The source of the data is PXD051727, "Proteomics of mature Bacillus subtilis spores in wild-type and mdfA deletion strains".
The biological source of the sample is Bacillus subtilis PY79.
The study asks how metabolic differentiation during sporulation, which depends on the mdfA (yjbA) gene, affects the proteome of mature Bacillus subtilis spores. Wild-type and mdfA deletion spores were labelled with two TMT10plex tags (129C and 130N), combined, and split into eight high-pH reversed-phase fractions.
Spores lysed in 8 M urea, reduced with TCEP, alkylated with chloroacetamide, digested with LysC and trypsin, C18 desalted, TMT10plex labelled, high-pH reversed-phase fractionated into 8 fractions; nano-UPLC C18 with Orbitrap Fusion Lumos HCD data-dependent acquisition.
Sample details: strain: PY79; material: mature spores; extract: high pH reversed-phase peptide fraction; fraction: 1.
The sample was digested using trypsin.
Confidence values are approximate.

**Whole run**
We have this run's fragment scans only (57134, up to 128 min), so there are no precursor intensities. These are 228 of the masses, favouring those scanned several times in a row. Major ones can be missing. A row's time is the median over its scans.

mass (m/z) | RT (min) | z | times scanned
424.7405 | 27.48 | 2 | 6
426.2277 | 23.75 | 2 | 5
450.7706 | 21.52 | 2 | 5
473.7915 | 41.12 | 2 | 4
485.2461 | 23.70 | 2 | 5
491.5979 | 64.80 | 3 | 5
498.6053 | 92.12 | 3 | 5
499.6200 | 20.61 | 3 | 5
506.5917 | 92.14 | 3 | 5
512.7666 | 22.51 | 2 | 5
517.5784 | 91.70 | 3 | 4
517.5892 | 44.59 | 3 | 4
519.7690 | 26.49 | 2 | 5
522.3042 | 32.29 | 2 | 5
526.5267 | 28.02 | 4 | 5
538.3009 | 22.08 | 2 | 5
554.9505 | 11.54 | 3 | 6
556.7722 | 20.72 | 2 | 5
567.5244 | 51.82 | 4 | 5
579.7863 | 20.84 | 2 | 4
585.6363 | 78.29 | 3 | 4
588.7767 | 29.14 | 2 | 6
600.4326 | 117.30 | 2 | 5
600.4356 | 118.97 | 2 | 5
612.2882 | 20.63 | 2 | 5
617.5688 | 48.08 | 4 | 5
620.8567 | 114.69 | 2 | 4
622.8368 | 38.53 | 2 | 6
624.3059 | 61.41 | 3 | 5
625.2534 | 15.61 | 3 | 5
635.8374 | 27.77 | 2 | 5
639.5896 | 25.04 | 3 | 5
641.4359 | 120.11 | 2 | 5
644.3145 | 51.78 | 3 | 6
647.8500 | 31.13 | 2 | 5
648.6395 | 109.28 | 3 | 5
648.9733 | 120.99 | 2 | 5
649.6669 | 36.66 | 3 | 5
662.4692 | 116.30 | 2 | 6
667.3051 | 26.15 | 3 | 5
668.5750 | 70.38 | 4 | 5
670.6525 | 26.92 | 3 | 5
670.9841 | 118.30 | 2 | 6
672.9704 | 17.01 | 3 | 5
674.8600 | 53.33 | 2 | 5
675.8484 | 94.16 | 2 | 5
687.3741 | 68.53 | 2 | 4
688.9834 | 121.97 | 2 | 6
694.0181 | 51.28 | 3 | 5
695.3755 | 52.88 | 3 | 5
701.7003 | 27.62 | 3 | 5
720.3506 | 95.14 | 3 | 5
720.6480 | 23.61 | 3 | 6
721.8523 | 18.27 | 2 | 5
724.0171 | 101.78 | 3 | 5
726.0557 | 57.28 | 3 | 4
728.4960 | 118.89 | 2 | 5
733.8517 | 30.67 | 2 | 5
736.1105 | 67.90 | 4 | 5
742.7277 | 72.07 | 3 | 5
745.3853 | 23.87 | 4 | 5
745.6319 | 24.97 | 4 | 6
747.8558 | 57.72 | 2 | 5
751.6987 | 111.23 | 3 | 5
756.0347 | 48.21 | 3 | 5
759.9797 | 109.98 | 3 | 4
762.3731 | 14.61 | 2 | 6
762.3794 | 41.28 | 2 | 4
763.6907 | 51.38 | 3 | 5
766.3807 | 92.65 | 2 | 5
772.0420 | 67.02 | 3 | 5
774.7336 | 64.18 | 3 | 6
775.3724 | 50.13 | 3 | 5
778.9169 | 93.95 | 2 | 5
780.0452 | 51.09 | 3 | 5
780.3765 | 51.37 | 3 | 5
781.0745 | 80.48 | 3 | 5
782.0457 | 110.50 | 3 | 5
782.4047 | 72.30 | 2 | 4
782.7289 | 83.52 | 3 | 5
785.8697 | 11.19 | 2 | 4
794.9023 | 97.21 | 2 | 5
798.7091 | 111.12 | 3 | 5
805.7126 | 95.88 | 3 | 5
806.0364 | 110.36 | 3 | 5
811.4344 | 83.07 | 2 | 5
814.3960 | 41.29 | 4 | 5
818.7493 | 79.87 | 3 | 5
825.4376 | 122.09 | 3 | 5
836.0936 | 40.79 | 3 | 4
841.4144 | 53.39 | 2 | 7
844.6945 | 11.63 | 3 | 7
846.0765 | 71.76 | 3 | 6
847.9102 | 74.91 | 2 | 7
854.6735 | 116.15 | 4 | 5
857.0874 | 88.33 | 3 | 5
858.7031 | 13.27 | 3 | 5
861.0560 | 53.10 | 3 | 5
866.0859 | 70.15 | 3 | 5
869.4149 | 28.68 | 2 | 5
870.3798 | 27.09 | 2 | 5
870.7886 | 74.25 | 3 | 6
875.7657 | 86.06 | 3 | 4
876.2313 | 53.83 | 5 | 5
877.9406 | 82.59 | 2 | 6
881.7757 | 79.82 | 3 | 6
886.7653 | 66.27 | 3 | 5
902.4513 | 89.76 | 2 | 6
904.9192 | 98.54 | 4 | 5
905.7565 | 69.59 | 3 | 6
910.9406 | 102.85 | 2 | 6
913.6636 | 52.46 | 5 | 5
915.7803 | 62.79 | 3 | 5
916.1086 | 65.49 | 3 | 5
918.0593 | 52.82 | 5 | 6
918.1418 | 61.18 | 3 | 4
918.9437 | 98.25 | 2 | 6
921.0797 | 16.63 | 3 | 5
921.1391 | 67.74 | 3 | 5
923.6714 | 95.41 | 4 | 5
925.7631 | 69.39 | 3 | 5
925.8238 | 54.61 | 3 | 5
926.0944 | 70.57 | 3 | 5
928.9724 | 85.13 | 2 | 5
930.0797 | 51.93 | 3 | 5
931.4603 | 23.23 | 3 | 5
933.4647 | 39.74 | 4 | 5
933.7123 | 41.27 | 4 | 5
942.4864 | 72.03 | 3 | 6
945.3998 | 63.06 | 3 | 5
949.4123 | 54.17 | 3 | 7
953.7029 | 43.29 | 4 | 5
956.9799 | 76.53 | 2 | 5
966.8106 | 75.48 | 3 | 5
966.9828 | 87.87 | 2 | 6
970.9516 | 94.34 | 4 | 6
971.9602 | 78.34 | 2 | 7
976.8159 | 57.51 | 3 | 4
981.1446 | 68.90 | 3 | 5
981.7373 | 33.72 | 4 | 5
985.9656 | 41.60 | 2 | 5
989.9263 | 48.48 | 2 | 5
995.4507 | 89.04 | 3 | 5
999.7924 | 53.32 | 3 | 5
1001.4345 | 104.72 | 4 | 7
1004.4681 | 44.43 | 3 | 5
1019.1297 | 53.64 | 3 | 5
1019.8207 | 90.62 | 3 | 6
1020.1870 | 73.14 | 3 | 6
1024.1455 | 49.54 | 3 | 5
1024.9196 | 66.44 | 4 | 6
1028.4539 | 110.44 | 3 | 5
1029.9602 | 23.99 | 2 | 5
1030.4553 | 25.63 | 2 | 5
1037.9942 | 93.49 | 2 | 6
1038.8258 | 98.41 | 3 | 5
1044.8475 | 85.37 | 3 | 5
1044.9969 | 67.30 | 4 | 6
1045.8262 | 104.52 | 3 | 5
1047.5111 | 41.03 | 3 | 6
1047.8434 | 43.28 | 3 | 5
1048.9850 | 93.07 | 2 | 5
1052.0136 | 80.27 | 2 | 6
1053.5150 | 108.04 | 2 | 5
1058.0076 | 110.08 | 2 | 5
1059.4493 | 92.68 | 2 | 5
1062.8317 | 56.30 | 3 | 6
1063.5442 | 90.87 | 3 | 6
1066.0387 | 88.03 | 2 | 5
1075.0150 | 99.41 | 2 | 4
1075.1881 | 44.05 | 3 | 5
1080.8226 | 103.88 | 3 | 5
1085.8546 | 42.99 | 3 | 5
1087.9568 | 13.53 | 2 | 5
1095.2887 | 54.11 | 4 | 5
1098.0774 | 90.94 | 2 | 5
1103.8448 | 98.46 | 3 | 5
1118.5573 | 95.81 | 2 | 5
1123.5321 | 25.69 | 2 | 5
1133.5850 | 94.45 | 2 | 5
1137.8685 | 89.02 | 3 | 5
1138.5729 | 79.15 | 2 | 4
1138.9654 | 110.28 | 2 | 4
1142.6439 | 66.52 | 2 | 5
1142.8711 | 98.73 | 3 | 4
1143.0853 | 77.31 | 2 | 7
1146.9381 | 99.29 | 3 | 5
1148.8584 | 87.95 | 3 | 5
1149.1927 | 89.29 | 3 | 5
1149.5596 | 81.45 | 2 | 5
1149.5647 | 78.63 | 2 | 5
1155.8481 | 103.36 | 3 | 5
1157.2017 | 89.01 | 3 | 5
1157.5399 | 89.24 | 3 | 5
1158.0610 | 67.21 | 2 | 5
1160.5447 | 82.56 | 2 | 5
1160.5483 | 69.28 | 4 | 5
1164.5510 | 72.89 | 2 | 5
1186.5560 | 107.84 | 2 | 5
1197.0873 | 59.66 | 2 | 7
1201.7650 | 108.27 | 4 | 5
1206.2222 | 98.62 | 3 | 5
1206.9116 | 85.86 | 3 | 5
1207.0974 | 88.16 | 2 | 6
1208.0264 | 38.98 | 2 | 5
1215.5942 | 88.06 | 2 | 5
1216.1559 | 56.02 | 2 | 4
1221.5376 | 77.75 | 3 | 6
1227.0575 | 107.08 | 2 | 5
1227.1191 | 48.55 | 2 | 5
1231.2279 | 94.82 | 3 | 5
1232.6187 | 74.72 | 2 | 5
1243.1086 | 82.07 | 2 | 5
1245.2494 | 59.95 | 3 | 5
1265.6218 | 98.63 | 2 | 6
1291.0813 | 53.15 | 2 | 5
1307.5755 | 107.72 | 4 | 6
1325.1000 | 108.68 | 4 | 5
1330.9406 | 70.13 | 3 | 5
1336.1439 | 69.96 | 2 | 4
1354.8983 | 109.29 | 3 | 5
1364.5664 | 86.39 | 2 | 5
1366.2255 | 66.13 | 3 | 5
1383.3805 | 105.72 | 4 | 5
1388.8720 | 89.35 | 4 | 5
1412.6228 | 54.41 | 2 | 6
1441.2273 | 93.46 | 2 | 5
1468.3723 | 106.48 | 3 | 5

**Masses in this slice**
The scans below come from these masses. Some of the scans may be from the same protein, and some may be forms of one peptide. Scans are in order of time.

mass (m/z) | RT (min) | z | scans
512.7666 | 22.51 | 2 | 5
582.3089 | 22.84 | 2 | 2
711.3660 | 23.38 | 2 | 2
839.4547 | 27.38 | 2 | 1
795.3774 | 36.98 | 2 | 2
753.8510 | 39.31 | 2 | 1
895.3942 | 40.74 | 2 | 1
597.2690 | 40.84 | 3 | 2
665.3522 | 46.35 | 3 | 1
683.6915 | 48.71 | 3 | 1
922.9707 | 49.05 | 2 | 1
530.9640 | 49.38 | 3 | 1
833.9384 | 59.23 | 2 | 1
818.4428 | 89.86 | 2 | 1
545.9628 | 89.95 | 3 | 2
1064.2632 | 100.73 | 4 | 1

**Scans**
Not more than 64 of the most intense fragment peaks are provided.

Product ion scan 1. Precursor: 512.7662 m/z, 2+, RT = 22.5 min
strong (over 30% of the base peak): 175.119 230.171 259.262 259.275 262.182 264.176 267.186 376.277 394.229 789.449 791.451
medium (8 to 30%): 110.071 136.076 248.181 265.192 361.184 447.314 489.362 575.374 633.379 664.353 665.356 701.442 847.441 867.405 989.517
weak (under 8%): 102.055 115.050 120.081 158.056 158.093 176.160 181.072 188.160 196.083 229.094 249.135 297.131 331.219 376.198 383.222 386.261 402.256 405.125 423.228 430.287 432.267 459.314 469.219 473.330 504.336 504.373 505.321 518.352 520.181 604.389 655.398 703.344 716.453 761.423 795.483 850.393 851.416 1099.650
Suggested sequence: [TMT6plex]-TAFDADR
Probability correct: 85%
Also possible: -
From: Serine/threonine-protein kinase PrkC (prkC, O34507)
Annotation:
m/z 175.119: y1
m/z 361.184: y3
m/z 331.219: b1
m/z 402.256: b2
m/z 664.353: b4
m/z 158.093: y1-NH3
m/z 120.081: immonium F
m/z 230.171: whole tag

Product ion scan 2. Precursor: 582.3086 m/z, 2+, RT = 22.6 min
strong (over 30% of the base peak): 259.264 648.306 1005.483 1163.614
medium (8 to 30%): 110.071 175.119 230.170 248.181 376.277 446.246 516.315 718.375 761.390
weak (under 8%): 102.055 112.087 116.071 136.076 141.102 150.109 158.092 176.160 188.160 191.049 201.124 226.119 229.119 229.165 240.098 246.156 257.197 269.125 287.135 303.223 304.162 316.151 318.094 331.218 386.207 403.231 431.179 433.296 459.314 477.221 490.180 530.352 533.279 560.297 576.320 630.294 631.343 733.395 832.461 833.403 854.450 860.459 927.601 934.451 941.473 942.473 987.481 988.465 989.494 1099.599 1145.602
Suggested sequence: [TMT6plex]-TDSDIVER
Probability correct: 99%
Also possible: -
From: 14.7 kDa ribonuclease H-like protein (rnhA, P54162)
Annotation:
m/z 175.119: y1
m/z 304.162: y2
m/z 403.231: y3
m/z 516.315: y4
m/z 631.343: y5
m/z 718.375: y6
m/z 833.403: y7
m/z 331.218: b1
m/z 446.246: b2
m/z 533.279: b3
m/z 648.306: b4
m/z 761.390: b5
m/z 860.459: b6
m/z 989.494: b7
m/z 158.092: y1-NH3
m/z 287.135: y2-NH3
m/z 386.207: y3-NH3
m/z 630.294: b4-H2O
m/z 303.223: a1
m/z 733.395: a5
m/z 832.461: a6
m/z 1163.614: parent
m/z 316.151: int. SDI
m/z 318.094: int. DSD
m/z 431.179: int. DSDI
m/z 102.055: immonium E
m/z 112.087: immonium R-NH3
m/z 230.170: whole tag

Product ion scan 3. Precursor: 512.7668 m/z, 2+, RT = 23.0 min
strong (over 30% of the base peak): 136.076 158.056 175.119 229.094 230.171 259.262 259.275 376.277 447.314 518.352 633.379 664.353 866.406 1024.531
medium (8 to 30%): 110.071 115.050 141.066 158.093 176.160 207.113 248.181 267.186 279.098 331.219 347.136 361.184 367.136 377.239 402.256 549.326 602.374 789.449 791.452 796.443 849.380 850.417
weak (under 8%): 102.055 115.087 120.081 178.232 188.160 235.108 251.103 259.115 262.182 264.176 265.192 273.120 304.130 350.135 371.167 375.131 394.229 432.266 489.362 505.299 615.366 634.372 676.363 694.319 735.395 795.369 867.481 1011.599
The same precursor as scan 1 and at about the same time. Shared peaks include scan 1's b1, b2, b4, y1 and y3.
Suggested sequence: [TMT6plex]-TAFDADR
Probability correct: 90%
Also possible: -
From: Serine/threonine-protein kinase PrkC (prkC, O34507)
Annotation:
m/z 175.119: y1
m/z 361.184: y3
m/z 694.319: y6
m/z 331.219: b1
m/z 402.256: b2
m/z 549.326: b3
m/z 664.353: b4
m/z 735.395: b5
m/z 850.417: b6
m/z 158.093: y1-NH3
m/z 273.120: y2-NH3
m/z 1024.531: parent
m/z 120.081: immonium F
m/z 230.171: whole tag

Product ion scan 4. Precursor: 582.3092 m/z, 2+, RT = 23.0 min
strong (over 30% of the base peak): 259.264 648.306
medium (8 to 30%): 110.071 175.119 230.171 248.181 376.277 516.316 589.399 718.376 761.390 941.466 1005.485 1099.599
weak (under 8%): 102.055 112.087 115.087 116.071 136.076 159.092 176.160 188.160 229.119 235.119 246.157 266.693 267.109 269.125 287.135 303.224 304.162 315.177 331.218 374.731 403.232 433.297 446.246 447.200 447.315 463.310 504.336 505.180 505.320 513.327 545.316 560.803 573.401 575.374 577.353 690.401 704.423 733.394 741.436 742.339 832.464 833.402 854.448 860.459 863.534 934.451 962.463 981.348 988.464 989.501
The same precursor as scan 2 and at about the same time. The peaks in common include scan 2's b6, b7, y1, y2, y3, y4, y6 and y7.
Suggested sequence: [TMT6plex]-TDSDIVER
Probability correct: 99%
Also possible: -
From: 14.7 kDa ribonuclease H-like protein (rnhA, P54162)
Annotation:
m/z 175.119: y1
m/z 304.162: y2
m/z 403.232: y3
m/z 516.316: y4
m/z 718.376: y6
m/z 833.402: y7
m/z 331.218: b1
m/z 446.246: b2
m/z 648.306: b4
m/z 761.390: b5
m/z 860.459: b6
m/z 989.501: b7
m/z 287.135: y2-NH3
m/z 303.224: a1
m/z 733.394: a5
m/z 832.464: a6
m/z 102.055: immonium E
m/z 112.087: immonium R-NH3
m/z 230.171: whole tag

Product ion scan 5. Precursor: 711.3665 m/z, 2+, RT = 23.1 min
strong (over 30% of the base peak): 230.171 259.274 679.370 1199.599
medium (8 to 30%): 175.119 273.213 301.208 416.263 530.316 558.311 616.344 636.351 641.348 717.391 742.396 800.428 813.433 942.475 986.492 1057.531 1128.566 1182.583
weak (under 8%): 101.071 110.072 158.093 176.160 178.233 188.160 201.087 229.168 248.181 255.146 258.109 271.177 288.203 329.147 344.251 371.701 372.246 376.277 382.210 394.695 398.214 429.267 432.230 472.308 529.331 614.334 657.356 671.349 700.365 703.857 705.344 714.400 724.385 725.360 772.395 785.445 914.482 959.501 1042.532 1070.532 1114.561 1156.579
Suggested sequence: [TMT6plex]-AAGEM[Oxidation]TAEQLR
Probability correct: 99%
Also possible: -
From: Uncharacterized protein YxjG (yxjG, P42318) (or a close relative)
Annotation:
m/z 175.119: y1
m/z 288.203: y2
m/z 416.263: y3
m/z 616.344: y5
m/z 717.391: y6
m/z 301.208: b1
m/z 372.246: b2
m/z 429.267: b3
m/z 558.311: b4
m/z 705.344: b5
m/z 158.093: y1-NH3
m/z 271.177: y2-NH3
m/z 700.365: y6-NH3
m/z 800.428: y7-CH4SO
m/z 986.492: y9-CH4SO
m/z 1057.531: y10-CH4SO
m/z 641.348: b5-CH4SO
m/z 742.396: b6-CH4SO
m/z 813.433: b7-CH4SO
m/z 942.475: b8-CH4SO
m/z 1070.532: b9-CH4SO
m/z 273.213: a1
m/z 344.251: a2
m/z 530.316: a4
m/z 679.370: parent-CH4SO^2+
m/z 258.109: int. AGE
m/z 329.147: int. AEQ
m/z 101.071: immonium Q
m/z 230.171: whole tag

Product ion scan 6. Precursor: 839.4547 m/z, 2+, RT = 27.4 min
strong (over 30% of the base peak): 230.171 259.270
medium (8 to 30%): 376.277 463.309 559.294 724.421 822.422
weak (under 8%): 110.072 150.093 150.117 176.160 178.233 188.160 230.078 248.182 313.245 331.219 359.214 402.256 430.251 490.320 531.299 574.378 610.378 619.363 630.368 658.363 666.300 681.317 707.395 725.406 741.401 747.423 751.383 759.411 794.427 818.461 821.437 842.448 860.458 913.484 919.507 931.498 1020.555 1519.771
Suggested sequence: [TMT6plex]-EAEVTTAQENK[TMT6plex]
Probability correct: 99%
Also possible: -
From: Serine/threonine-protein kinase PrkC (prkC, O34507)
Annotation:
m/z 376.277: y1
m/z 490.320: y2
m/z 619.363: y3
m/z 747.423: y4
m/z 818.461: y5
m/z 919.507: y6
m/z 1020.555: y7
m/z 359.214: b1
m/z 430.251: b2
m/z 559.294: b3
m/z 658.363: b4
m/z 759.411: b5
m/z 860.458: b6
m/z 931.498: b7
m/z 741.401: b5-H2O
m/z 842.448: b6-H2O
m/z 913.484: b7-H2O
m/z 331.219: a1
m/z 402.256: a2
m/z 531.299: a3
m/z 630.368: a4
m/z 230.171: whole tag

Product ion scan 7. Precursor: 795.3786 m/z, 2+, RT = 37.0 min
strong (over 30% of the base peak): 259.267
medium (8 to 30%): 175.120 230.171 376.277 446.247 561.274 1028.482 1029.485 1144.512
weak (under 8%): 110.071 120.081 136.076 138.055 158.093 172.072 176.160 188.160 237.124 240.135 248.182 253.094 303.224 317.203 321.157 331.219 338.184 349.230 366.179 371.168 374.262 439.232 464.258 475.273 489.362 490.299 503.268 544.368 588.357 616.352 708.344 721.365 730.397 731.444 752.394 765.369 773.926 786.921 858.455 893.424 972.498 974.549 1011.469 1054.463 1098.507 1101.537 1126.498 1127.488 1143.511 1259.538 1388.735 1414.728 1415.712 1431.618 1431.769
Suggested sequence: [TMT6plex]-TDRQLEY[Phospho]EAR
Probability correct: 45%
Also possible: -
From: Uncharacterized protein (J5227_08130, A0A8I1WC87), if the peptide is right
Annotation:
m/z 175.120: y1
m/z 1144.512: y8
m/z 1259.538: y9
m/z 331.219: b1
m/z 446.247: b2
m/z 730.397: b4
m/z 158.093: y1-NH3
m/z 1126.498: y8-H2O
m/z 1127.488: y8-NH3
m/z 303.224: a1
m/z 136.076: immonium Y
m/z 230.171: whole tag

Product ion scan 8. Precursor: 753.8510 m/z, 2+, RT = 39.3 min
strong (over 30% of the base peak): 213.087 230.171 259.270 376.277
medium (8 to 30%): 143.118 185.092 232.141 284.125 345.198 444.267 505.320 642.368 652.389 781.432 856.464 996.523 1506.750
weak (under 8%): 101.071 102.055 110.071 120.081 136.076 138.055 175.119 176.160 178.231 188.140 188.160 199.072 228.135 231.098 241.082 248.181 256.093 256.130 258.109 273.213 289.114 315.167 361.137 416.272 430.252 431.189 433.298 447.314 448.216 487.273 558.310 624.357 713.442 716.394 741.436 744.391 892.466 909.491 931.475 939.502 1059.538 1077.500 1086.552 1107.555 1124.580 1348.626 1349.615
Suggested sequence: [TMT6plex]-DVPTVDTEEEGS
Probability correct: 85%
Also possible: -
From: Cell shape-determining protein MreC (mreC, Q01466)
Annotation:
m/z 345.198: b1
m/z 444.267: b2
m/z 642.368: b4
m/z 741.436: b5
m/z 856.464: b6
m/z 1086.552: b8
m/z 624.357: b4-H2O
m/z 939.502: b7-H2O
m/z 416.272: a2
m/z 713.442: a5
m/z 102.055: immonium E
m/z 230.171: whole tag

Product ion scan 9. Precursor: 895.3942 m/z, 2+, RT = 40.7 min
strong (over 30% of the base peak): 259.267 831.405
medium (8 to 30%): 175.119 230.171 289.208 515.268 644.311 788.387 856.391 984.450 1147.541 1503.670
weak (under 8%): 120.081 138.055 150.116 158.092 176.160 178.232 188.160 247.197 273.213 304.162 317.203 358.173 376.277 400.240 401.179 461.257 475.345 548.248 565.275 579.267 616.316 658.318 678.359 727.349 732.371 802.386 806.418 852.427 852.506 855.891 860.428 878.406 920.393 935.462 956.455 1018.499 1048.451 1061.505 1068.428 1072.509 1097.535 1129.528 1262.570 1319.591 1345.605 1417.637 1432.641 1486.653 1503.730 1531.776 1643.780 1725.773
Suggested sequence: [TMT6plex]-SM[Oxidation]DEM[Oxidation]EQLFNER
Probability correct: 90%
Also possible: -
From: Shikimate kinase (aroK, P37944)
Annotation:
m/z 175.119: y1
m/z 304.162: y2
m/z 565.275: y4
m/z 678.359: y5
m/z 806.418: y6
m/z 935.462: y7
m/z 317.203: b1
m/z 579.267: b3
m/z 1486.653: b10
m/z 158.092: y1-NH3
m/z 401.179: y3-NH3
m/z 548.248: y4-NH3
m/z 1018.499: y8-CH4SO
m/z 1147.541: y9-CH4SO
m/z 1262.570: y10-CH4SO
m/z 400.240: b2-CH4SO
m/z 515.268: b3-CH4SO
m/z 644.311: b4-CH4SO
m/z 920.393: b6-CH4SO
m/z 1048.451: b7-CH4SO
m/z 289.208: a1
m/z 120.081: immonium F
m/z 230.171: whole tag

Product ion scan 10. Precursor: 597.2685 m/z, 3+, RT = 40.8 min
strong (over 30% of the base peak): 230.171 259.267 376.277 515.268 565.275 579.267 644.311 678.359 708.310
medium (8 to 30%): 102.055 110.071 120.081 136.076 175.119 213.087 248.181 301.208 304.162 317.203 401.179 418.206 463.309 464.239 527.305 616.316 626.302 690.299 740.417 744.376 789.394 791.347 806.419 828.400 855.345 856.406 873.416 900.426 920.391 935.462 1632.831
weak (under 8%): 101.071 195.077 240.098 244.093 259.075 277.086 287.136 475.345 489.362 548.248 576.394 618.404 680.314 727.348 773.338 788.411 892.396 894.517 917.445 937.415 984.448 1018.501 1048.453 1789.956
Same neutral mass as scan 9, at another charge and at about the same time. Recurring here: that scan's b1, b3, y1, y2, y4, y5, y6 and y7.
Suggested sequence: [TMT6plex]-SM[Oxidation]DEM[Oxidation]EQLFNER
Probability correct: 99%
Also possible: -
From: Shikimate kinase (aroK, P37944)
Annotation:
m/z 175.119: y1
m/z 304.162: y2
m/z 418.206: y3
m/z 565.275: y4
m/z 678.359: y5
m/z 806.419: y6
m/z 935.462: y7
m/z 317.203: b1
m/z 464.239: b2
m/z 579.267: b3
m/z 708.310: b4
m/z 855.345: b5
m/z 287.136: y2-NH3
m/z 401.179: y3-NH3
m/z 548.248: y4-NH3
m/z 788.411: y6-H2O
m/z 789.394: y6-NH3
m/z 917.445: y7-H2O
m/z 1018.501: y8-CH4SO
m/z 515.268: b3-CH4SO
m/z 644.311: b4-CH4SO
m/z 690.299: b4-H2O
m/z 791.347: b5-CH4SO
m/z 920.391: b6-CH4SO
m/z 1048.453: b7-CH4SO
m/z 680.314: a4
m/z 244.093: int. NE
m/z 259.075: int. EM[Oxidation]-H2O
m/z 277.086: int. EM[Oxidation]
m/z 101.071: immonium Q
m/z 102.055: immonium E
m/z 120.081: immonium F
m/z 230.171: whole tag

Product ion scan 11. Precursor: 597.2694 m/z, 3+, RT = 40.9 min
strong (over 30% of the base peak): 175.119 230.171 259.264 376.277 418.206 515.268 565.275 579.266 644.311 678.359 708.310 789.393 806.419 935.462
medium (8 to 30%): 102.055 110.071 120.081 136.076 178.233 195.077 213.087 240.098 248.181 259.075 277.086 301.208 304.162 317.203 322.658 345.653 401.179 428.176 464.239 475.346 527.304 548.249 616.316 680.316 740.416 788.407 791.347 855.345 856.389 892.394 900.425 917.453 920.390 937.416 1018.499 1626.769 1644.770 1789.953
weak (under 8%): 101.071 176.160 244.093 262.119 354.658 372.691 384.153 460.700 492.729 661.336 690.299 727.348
Same precursor as scan 10 and at about the same time. The peaks in common include that scan's b5, y1, y2, y3, y4, y5, y6 and y7.
Suggested sequence: [TMT6plex]-SM[Oxidation]DEM[Oxidation]EQLFNER
Probability correct: 99%
Also possible: -
From: Shikimate kinase (aroK, P37944)
Annotation:
m/z 175.119: y1
m/z 304.162: y2
m/z 418.206: y3
m/z 565.275: y4
m/z 678.359: y5
m/z 806.419: y6
m/z 935.462: y7
m/z 317.203: b1
m/z 464.239: b2
m/z 579.266: b3
m/z 708.310: b4
m/z 855.345: b5
m/z 401.179: y3-NH3
m/z 548.249: y4-NH3
m/z 661.336: y5-NH3
m/z 788.407: y6-H2O
m/z 789.393: y6-NH3
m/z 917.453: y7-H2O
m/z 1018.499: y8-CH4SO
m/z 515.268: b3-CH4SO
m/z 644.311: b4-CH4SO
m/z 690.299: b4-H2O
m/z 791.347: b5-CH4SO
m/z 920.390: b6-CH4SO
m/z 680.316: a4
m/z 244.093: int. NE
m/z 259.075: int. EM[Oxidation]-H2O
m/z 262.119: int. FN
m/z 277.086: int. EM[Oxidation]
m/z 101.071: immonium Q
m/z 102.055: immonium E
m/z 120.081: immonium F
m/z 230.171: whole tag

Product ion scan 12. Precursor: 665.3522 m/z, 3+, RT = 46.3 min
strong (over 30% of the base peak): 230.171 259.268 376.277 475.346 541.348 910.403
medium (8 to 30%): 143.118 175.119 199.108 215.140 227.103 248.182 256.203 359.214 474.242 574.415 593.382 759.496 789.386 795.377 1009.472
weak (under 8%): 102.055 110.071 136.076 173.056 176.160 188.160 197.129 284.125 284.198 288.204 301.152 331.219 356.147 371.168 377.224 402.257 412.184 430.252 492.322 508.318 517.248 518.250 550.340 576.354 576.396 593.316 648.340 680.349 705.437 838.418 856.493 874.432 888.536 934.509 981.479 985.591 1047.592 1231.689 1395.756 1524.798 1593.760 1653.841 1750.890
Suggested sequence: [TMT6plex]-EAYSDDVPEGQVVK[TMT6plex]
Probability correct: 99%
Also possible: -
From: Serine/threonine-protein kinase PrkC (prkC, O34507)
Annotation:
m/z 376.277: y1
m/z 475.346: y2
m/z 574.415: y3
m/z 759.496: y5
m/z 888.536: y6
m/z 985.591: y7
m/z 359.214: b1
m/z 430.252: b2
m/z 593.316: b3
m/z 680.349: b4
m/z 795.377: b5
m/z 910.403: b6
m/z 1009.472: b7
m/z 331.219: a1
m/z 402.257: a2
m/z 981.479: a7
m/z 284.125: int. PEG
m/z 412.184: int. PEGQ
m/z 102.055: immonium E
m/z 136.076: immonium Y
m/z 230.171: whole tag

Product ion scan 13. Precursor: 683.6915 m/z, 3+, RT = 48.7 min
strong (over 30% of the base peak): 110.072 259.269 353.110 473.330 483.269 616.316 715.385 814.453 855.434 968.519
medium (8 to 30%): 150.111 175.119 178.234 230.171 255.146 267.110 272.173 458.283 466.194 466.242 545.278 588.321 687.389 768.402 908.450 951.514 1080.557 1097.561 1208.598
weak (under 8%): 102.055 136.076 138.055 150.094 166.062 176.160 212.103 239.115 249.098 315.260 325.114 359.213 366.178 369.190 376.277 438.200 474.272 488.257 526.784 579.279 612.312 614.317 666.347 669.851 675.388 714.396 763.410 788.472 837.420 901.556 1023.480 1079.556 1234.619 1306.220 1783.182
Suggested sequence: [TMT6plex]-EEGAVVHELSGVEPNPR selected as M+1
Probability correct: 99%
Also possible: -
From: Probable NADH-dependent butanol dehydrogenase 2 (yugK, O05240)
Annotation:
m/z 175.119: y1
m/z 272.173: y2
m/z 483.269: y4
m/z 612.312: y5
m/z 768.402: y7
m/z 855.434: y8
m/z 968.519: y9
m/z 1097.561: y10
m/z 1234.619: y11
m/z 359.213: b1
m/z 488.257: b2
m/z 545.278: b3
m/z 616.316: b4
m/z 715.385: b5
m/z 814.453: b6
m/z 951.514: b7
m/z 1080.557: b8
m/z 255.146: y2-NH3
m/z 369.190: y3-NH3
m/z 466.242: y4-NH3
m/z 837.420: y8-H2O
m/z 1079.556: y10-H2O
m/z 588.321: b9-H2O^2+
m/z 687.389: a5
m/z 212.103: int. PN
m/z 239.115: int. HE-CO
m/z 249.098: int. HE-H2O
m/z 267.110: int. HE
m/z 366.178: int. VHE
m/z 438.200: int. EPNP
m/z 102.055: immonium E
m/z 110.072: immonium H
m/z 230.171: whole tag

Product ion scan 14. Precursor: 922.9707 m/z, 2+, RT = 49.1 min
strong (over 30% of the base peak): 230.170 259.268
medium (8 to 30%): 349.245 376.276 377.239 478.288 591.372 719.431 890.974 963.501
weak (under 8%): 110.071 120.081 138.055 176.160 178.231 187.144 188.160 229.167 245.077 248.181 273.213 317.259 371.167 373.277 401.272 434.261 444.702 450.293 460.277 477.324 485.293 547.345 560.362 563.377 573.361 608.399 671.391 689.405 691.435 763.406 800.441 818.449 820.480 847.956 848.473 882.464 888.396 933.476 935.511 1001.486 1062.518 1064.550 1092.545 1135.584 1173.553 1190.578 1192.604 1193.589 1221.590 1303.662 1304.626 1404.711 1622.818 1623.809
Suggested sequence: [TMT6plex]-FTIQEDEEM[Oxidation]TK[TMT6plex]
Probability correct: 99%
Also possible: -
From: Serine/threonine-protein kinase PrkC (prkC, O34507)
Annotation:
m/z 376.276: y1
m/z 477.324: y2
m/z 377.239: b1
m/z 478.288: b2
m/z 591.372: b3
m/z 719.431: b4
m/z 848.473: b5
m/z 963.501: b6
m/z 1092.545: b7
m/z 1221.590: b8
m/z 560.362: y3-CH4SO
m/z 689.405: y4-CH4SO
m/z 818.449: y5-CH4SO
m/z 933.476: y6-CH4SO
m/z 1062.518: y7-CH4SO
m/z 1190.578: y8-CH4SO
m/z 1303.662: y9-CH4SO
m/z 1404.711: y10-CH4SO
m/z 460.277: b2-H2O
m/z 573.361: b3-H2O
m/z 1304.626: b9-CH4SO
m/z 349.245: a1
m/z 450.293: a2
m/z 563.377: a3
m/z 691.435: a4
m/z 820.480: a5
m/z 935.511: a6
m/z 1064.550: a7
m/z 1193.589: a8
m/z 890.974: parent-CH4SO^2+
m/z 120.081: immonium F
m/z 230.170: whole tag

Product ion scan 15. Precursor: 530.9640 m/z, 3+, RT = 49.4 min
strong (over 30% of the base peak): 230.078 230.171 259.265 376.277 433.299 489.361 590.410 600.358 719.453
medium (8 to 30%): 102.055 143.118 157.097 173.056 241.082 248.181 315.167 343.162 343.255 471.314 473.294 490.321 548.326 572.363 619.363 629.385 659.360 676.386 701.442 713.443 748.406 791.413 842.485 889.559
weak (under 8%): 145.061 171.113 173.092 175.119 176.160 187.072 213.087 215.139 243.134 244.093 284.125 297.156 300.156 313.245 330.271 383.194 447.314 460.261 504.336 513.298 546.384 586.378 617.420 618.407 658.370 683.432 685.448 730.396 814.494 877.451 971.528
Suggested sequence: [TMT6plex]-LQELEEENK[TMT6plex] selected as M+1
Probability correct: 99%
Also possible: -
From: Cell shape-determining protein MreC (mreC, Q01466)
Annotation:
m/z 376.277: y1
m/z 490.321: y2
m/z 619.363: y3
m/z 748.406: y4
m/z 877.451: y5
m/z 343.255: b1
m/z 471.314: b2
m/z 600.358: b3
m/z 713.443: b4
m/z 842.485: b5
m/z 971.528: b6
m/z 473.294: y2-NH3
m/z 730.396: y4-H2O
m/z 572.363: a3
m/z 685.448: a4
m/z 814.494: a5
m/z 102.055: immonium E
m/z 230.171: whole tag

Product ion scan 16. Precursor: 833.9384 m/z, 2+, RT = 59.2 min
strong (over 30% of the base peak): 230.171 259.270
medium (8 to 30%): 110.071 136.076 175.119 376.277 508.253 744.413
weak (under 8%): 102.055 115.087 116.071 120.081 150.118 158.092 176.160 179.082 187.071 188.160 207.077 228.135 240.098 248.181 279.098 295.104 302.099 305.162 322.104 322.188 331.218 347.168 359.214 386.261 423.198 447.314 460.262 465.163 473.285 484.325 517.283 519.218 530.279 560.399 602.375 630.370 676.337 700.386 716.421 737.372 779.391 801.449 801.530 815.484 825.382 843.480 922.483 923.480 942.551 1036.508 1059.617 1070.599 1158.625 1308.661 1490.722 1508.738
Suggested sequence: [TMT6plex]-ETGLNVVTDGEFR selected as M+1
Probability correct: 99%
Also possible: -
From: Uncharacterized protein YxjG (yxjG, P42318)
Annotation:
m/z 175.119: y1
m/z 322.188: y2
m/z 508.253: y4
m/z 1036.508: y9
m/z 359.214: b1
m/z 460.262: b2
m/z 517.283: b3
m/z 630.370: b4
m/z 744.413: b5
m/z 843.480: b6
m/z 942.551: b7
m/z 1158.625: b9
m/z 158.092: y1-NH3
m/z 305.162: y2-NH3
m/z 331.218: a1
m/z 602.375: a4
m/z 716.421: a5
m/z 815.484: a6
m/z 302.099: int. DGE
m/z 102.055: immonium E
m/z 120.081: immonium F
m/z 230.171: whole tag

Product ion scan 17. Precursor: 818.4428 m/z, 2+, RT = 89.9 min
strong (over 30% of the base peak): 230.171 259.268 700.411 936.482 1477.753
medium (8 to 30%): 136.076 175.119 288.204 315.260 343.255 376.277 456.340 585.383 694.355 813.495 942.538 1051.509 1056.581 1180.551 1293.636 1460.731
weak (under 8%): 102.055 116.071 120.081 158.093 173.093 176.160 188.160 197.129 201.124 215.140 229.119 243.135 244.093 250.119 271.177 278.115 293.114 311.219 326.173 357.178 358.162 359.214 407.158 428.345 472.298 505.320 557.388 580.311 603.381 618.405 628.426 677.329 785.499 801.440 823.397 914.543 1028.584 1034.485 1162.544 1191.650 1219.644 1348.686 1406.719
Suggested sequence: [TMT6plex]-LLEDLENYELR
Probability correct: 99%
Also possible: -
From: Probable NADH-dependent butanol dehydrogenase 2 (yugK, O05240)
Annotation:
m/z 175.119: y1
m/z 288.204: y2
m/z 580.311: y4
m/z 694.355: y5
m/z 823.397: y6
m/z 936.482: y7
m/z 1051.509: y8
m/z 1180.551: y9
m/z 1293.636: y10
m/z 343.255: b1
m/z 456.340: b2
m/z 585.383: b3
m/z 700.411: b4
m/z 813.495: b5
m/z 942.538: b6
m/z 1056.581: b7
m/z 1219.644: b8
m/z 1348.686: b9
m/z 158.093: y1-NH3
m/z 271.177: y2-NH3
m/z 677.329: y5-NH3
m/z 1034.485: y8-NH3
m/z 1162.544: y9-H2O
m/z 315.260: a1
m/z 428.345: a2
m/z 557.388: a3
m/z 785.499: a5
m/z 914.543: a6
m/z 1028.584: a7
m/z 1191.650: a8
m/z 201.124: int. DL-CO
m/z 215.140: int. LE-CO
m/z 229.119: int. DL
m/z 243.135: int. LE
m/z 244.093: int. EN
m/z 250.119: int. NY-CO
m/z 278.115: int. NY
m/z 293.114: int. YE
m/z 357.178: int. LEN
m/z 358.162: int. LED
m/z 407.158: int. ENY
m/z 102.055: immonium E
m/z 136.076: immonium Y
m/z 230.171: whole tag

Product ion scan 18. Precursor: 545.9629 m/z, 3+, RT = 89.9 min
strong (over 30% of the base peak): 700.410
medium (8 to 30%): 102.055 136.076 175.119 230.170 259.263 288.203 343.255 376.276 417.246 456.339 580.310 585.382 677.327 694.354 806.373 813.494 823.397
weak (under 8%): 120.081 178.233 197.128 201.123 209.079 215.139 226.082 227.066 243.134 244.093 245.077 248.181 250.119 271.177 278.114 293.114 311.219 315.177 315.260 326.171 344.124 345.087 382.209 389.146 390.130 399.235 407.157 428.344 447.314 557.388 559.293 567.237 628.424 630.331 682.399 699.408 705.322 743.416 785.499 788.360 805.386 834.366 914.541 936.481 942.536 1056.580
The same neutral mass as scan 17, in a different charge state and at about the same time. Shared peaks include scan 17's b6, b7, y1, y2, y4, y5, y6 and y7.
Suggested sequence: [TMT6plex]-LLEDLENYELR
Probability correct: 99%
Also possible: -
From: Probable NADH-dependent butanol dehydrogenase 2 (yugK, O05240)
Annotation:
m/z 175.119: y1
m/z 288.203: y2
m/z 417.246: y3
m/z 580.310: y4
m/z 694.354: y5
m/z 823.397: y6
m/z 936.481: y7
m/z 343.255: b1
m/z 456.339: b2
m/z 585.382: b3
m/z 700.410: b4
m/z 813.494: b5
m/z 942.536: b6
m/z 1056.580: b7
m/z 271.177: y2-NH3
m/z 399.235: y3-H2O
m/z 677.327: y5-NH3
m/z 805.386: y6-H2O
m/z 806.373: y6-NH3
m/z 682.399: b4-H2O
m/z 315.260: a1
m/z 428.344: a2
m/z 557.388: a3
m/z 785.499: a5
m/z 914.541: a6
m/z 215.139: int. LE-CO
m/z 226.082: int. EN-H2O
m/z 227.066: int. ED-H2O
m/z 243.134: int. LE
m/z 244.093: int. EN
m/z 245.077: int. ED
m/z 250.119: int. NY-CO
m/z 278.114: int. NY
m/z 293.114: int. YE
m/z 389.146: int. ENY-H2O
m/z 407.157: int. ENY
m/z 102.055: immonium E
m/z 136.076: immonium Y
m/z 230.170: whole tag

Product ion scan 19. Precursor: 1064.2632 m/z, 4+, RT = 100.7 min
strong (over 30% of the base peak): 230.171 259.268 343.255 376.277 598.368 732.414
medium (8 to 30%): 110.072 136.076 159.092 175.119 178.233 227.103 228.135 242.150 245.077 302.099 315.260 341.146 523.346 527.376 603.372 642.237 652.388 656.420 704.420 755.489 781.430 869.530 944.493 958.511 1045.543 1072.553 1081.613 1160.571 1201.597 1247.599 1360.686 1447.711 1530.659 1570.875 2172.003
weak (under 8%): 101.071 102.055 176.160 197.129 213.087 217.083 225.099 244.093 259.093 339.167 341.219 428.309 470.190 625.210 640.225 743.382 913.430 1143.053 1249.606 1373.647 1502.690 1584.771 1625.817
Suggested sequence: [TMT6plex]-IPYEPENEGDELQVQIAVDDADHSISDTYEEFK[TMT6plex]
Probability correct: 99%
Also possible: -
From: Serine/threonine-protein kinase PrkC (prkC, O34507)
Annotation:
m/z 376.277: y1
m/z 523.346: y2
m/z 652.388: y3
m/z 781.430: y4
m/z 944.493: y5
m/z 1045.543: y6
m/z 1160.571: y7
m/z 1247.599: y8
m/z 1360.686: y9
m/z 1447.711: y10
m/z 1584.771: y11
m/z 343.255: b1
m/z 603.372: b3
m/z 732.414: b4
m/z 958.511: b6
m/z 1072.553: b7
m/z 1201.597: b8
m/z 1373.647: b10
m/z 1502.690: b11
m/z 315.260: a1
m/z 704.420: a4
m/z 217.083: int. DT
m/z 225.099: int. HS
m/z 227.103: int. EP
m/z 228.135: int. QV
m/z 242.150: int. LQ
m/z 244.093: int. EN
m/z 245.077: int. DE
m/z 259.093: int. EE
m/z 302.099: int. EGD
m/z 341.146: int. PEN
m/z 341.219: int. LQV
m/z 470.190: int. EPEN
m/z 642.237: int. PENEGD
m/z 101.071: immonium Q
m/z 102.055: immonium E
m/z 110.072: immonium H
m/z 136.076: immonium Y
m/z 230.171: whole tag

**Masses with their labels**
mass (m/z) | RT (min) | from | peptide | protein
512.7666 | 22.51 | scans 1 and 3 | [TMT6plex]-TAFDADR | prkC
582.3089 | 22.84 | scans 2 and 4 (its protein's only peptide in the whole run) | [TMT6plex]-TDSDIVER | rnhA (rests on one peptide)
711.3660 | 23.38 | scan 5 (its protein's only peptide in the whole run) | [TMT6plex]-AAGEM[Oxidation]TAEQLR | yxjG (or a close relative) (rests on one peptide)
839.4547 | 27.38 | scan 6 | [TMT6plex]-EAEVTTAQENK[TMT6plex] | prkC
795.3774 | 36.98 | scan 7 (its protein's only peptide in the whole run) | [TMT6plex]-TDRQLEY[Phospho]EAR (only a guess) | Uncharacterized protein (A0A8I1WC87), if the peptide is right (rests on one peptide)
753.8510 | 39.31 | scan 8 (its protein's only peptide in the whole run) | [TMT6plex]-DVPTVDTEEEGS | mreC (rests on one peptide)
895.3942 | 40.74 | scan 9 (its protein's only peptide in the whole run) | [TMT6plex]-SM[Oxidation]DEM[Oxidation]EQLFNER | aroK (rests on one peptide)
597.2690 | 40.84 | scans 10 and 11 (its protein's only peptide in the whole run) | [TMT6plex]-SM[Oxidation]DEM[Oxidation]EQLFNER | aroK (rests on one peptide)
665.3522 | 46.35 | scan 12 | [TMT6plex]-EAYSDDVPEGQVVK[TMT6plex] | prkC
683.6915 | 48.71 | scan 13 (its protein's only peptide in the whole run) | [TMT6plex]-EEGAVVHELSGVEPNPR selected as M+1 | yugK (rests on one peptide)
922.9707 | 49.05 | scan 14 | [TMT6plex]-FTIQEDEEM[Oxidation]TK[TMT6plex] | prkC
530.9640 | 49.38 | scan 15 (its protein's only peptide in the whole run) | [TMT6plex]-LQELEEENK[TMT6plex] selected as M+1 | mreC (rests on one peptide)
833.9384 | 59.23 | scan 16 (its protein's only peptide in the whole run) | [TMT6plex]-ETGLNVVTDGEFR selected as M+1 | yxjG (rests on one peptide)
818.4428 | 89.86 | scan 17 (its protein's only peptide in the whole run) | [TMT6plex]-LLEDLENYELR | yugK (rests on one peptide)
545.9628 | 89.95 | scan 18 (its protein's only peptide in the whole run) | [TMT6plex]-LLEDLENYELR | yugK (rests on one peptide)
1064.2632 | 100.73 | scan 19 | [TMT6plex]-IPYEPENEGDELQVQIAVDDADHSISDTYEEFK[TMT6plex] | prkC

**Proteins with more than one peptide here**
- Scans 1, 3, 6, 12, 14 and 19: 5 peptides of Serine/threonine-protein kinase PrkC (prkC, O34507). These scans cover residues 269-275, 281-291, 309-319, 525-538 and 575-607 of its 648 residues.
- Scans 5 and 16: 2 peptides of Uncharacterized protein YxjG (yxjG, P42318). These scans cover residues 42-52 and 68-80 of its 378 residues. 1 of the peptides could also come from a close relative.
- Scans 8 and 15: 2 peptides of Cell shape-determining protein MreC (mreC, Q01466). These scans cover residues 89-97 and 279-290 of its 290 residues.
- Scans 13, 17 and 18: 2 peptides of Probable NADH-dependent butanol dehydrogenase 2 (yugK, O05240). These scans cover residues 57-73 and 231-241 of its 390 residues.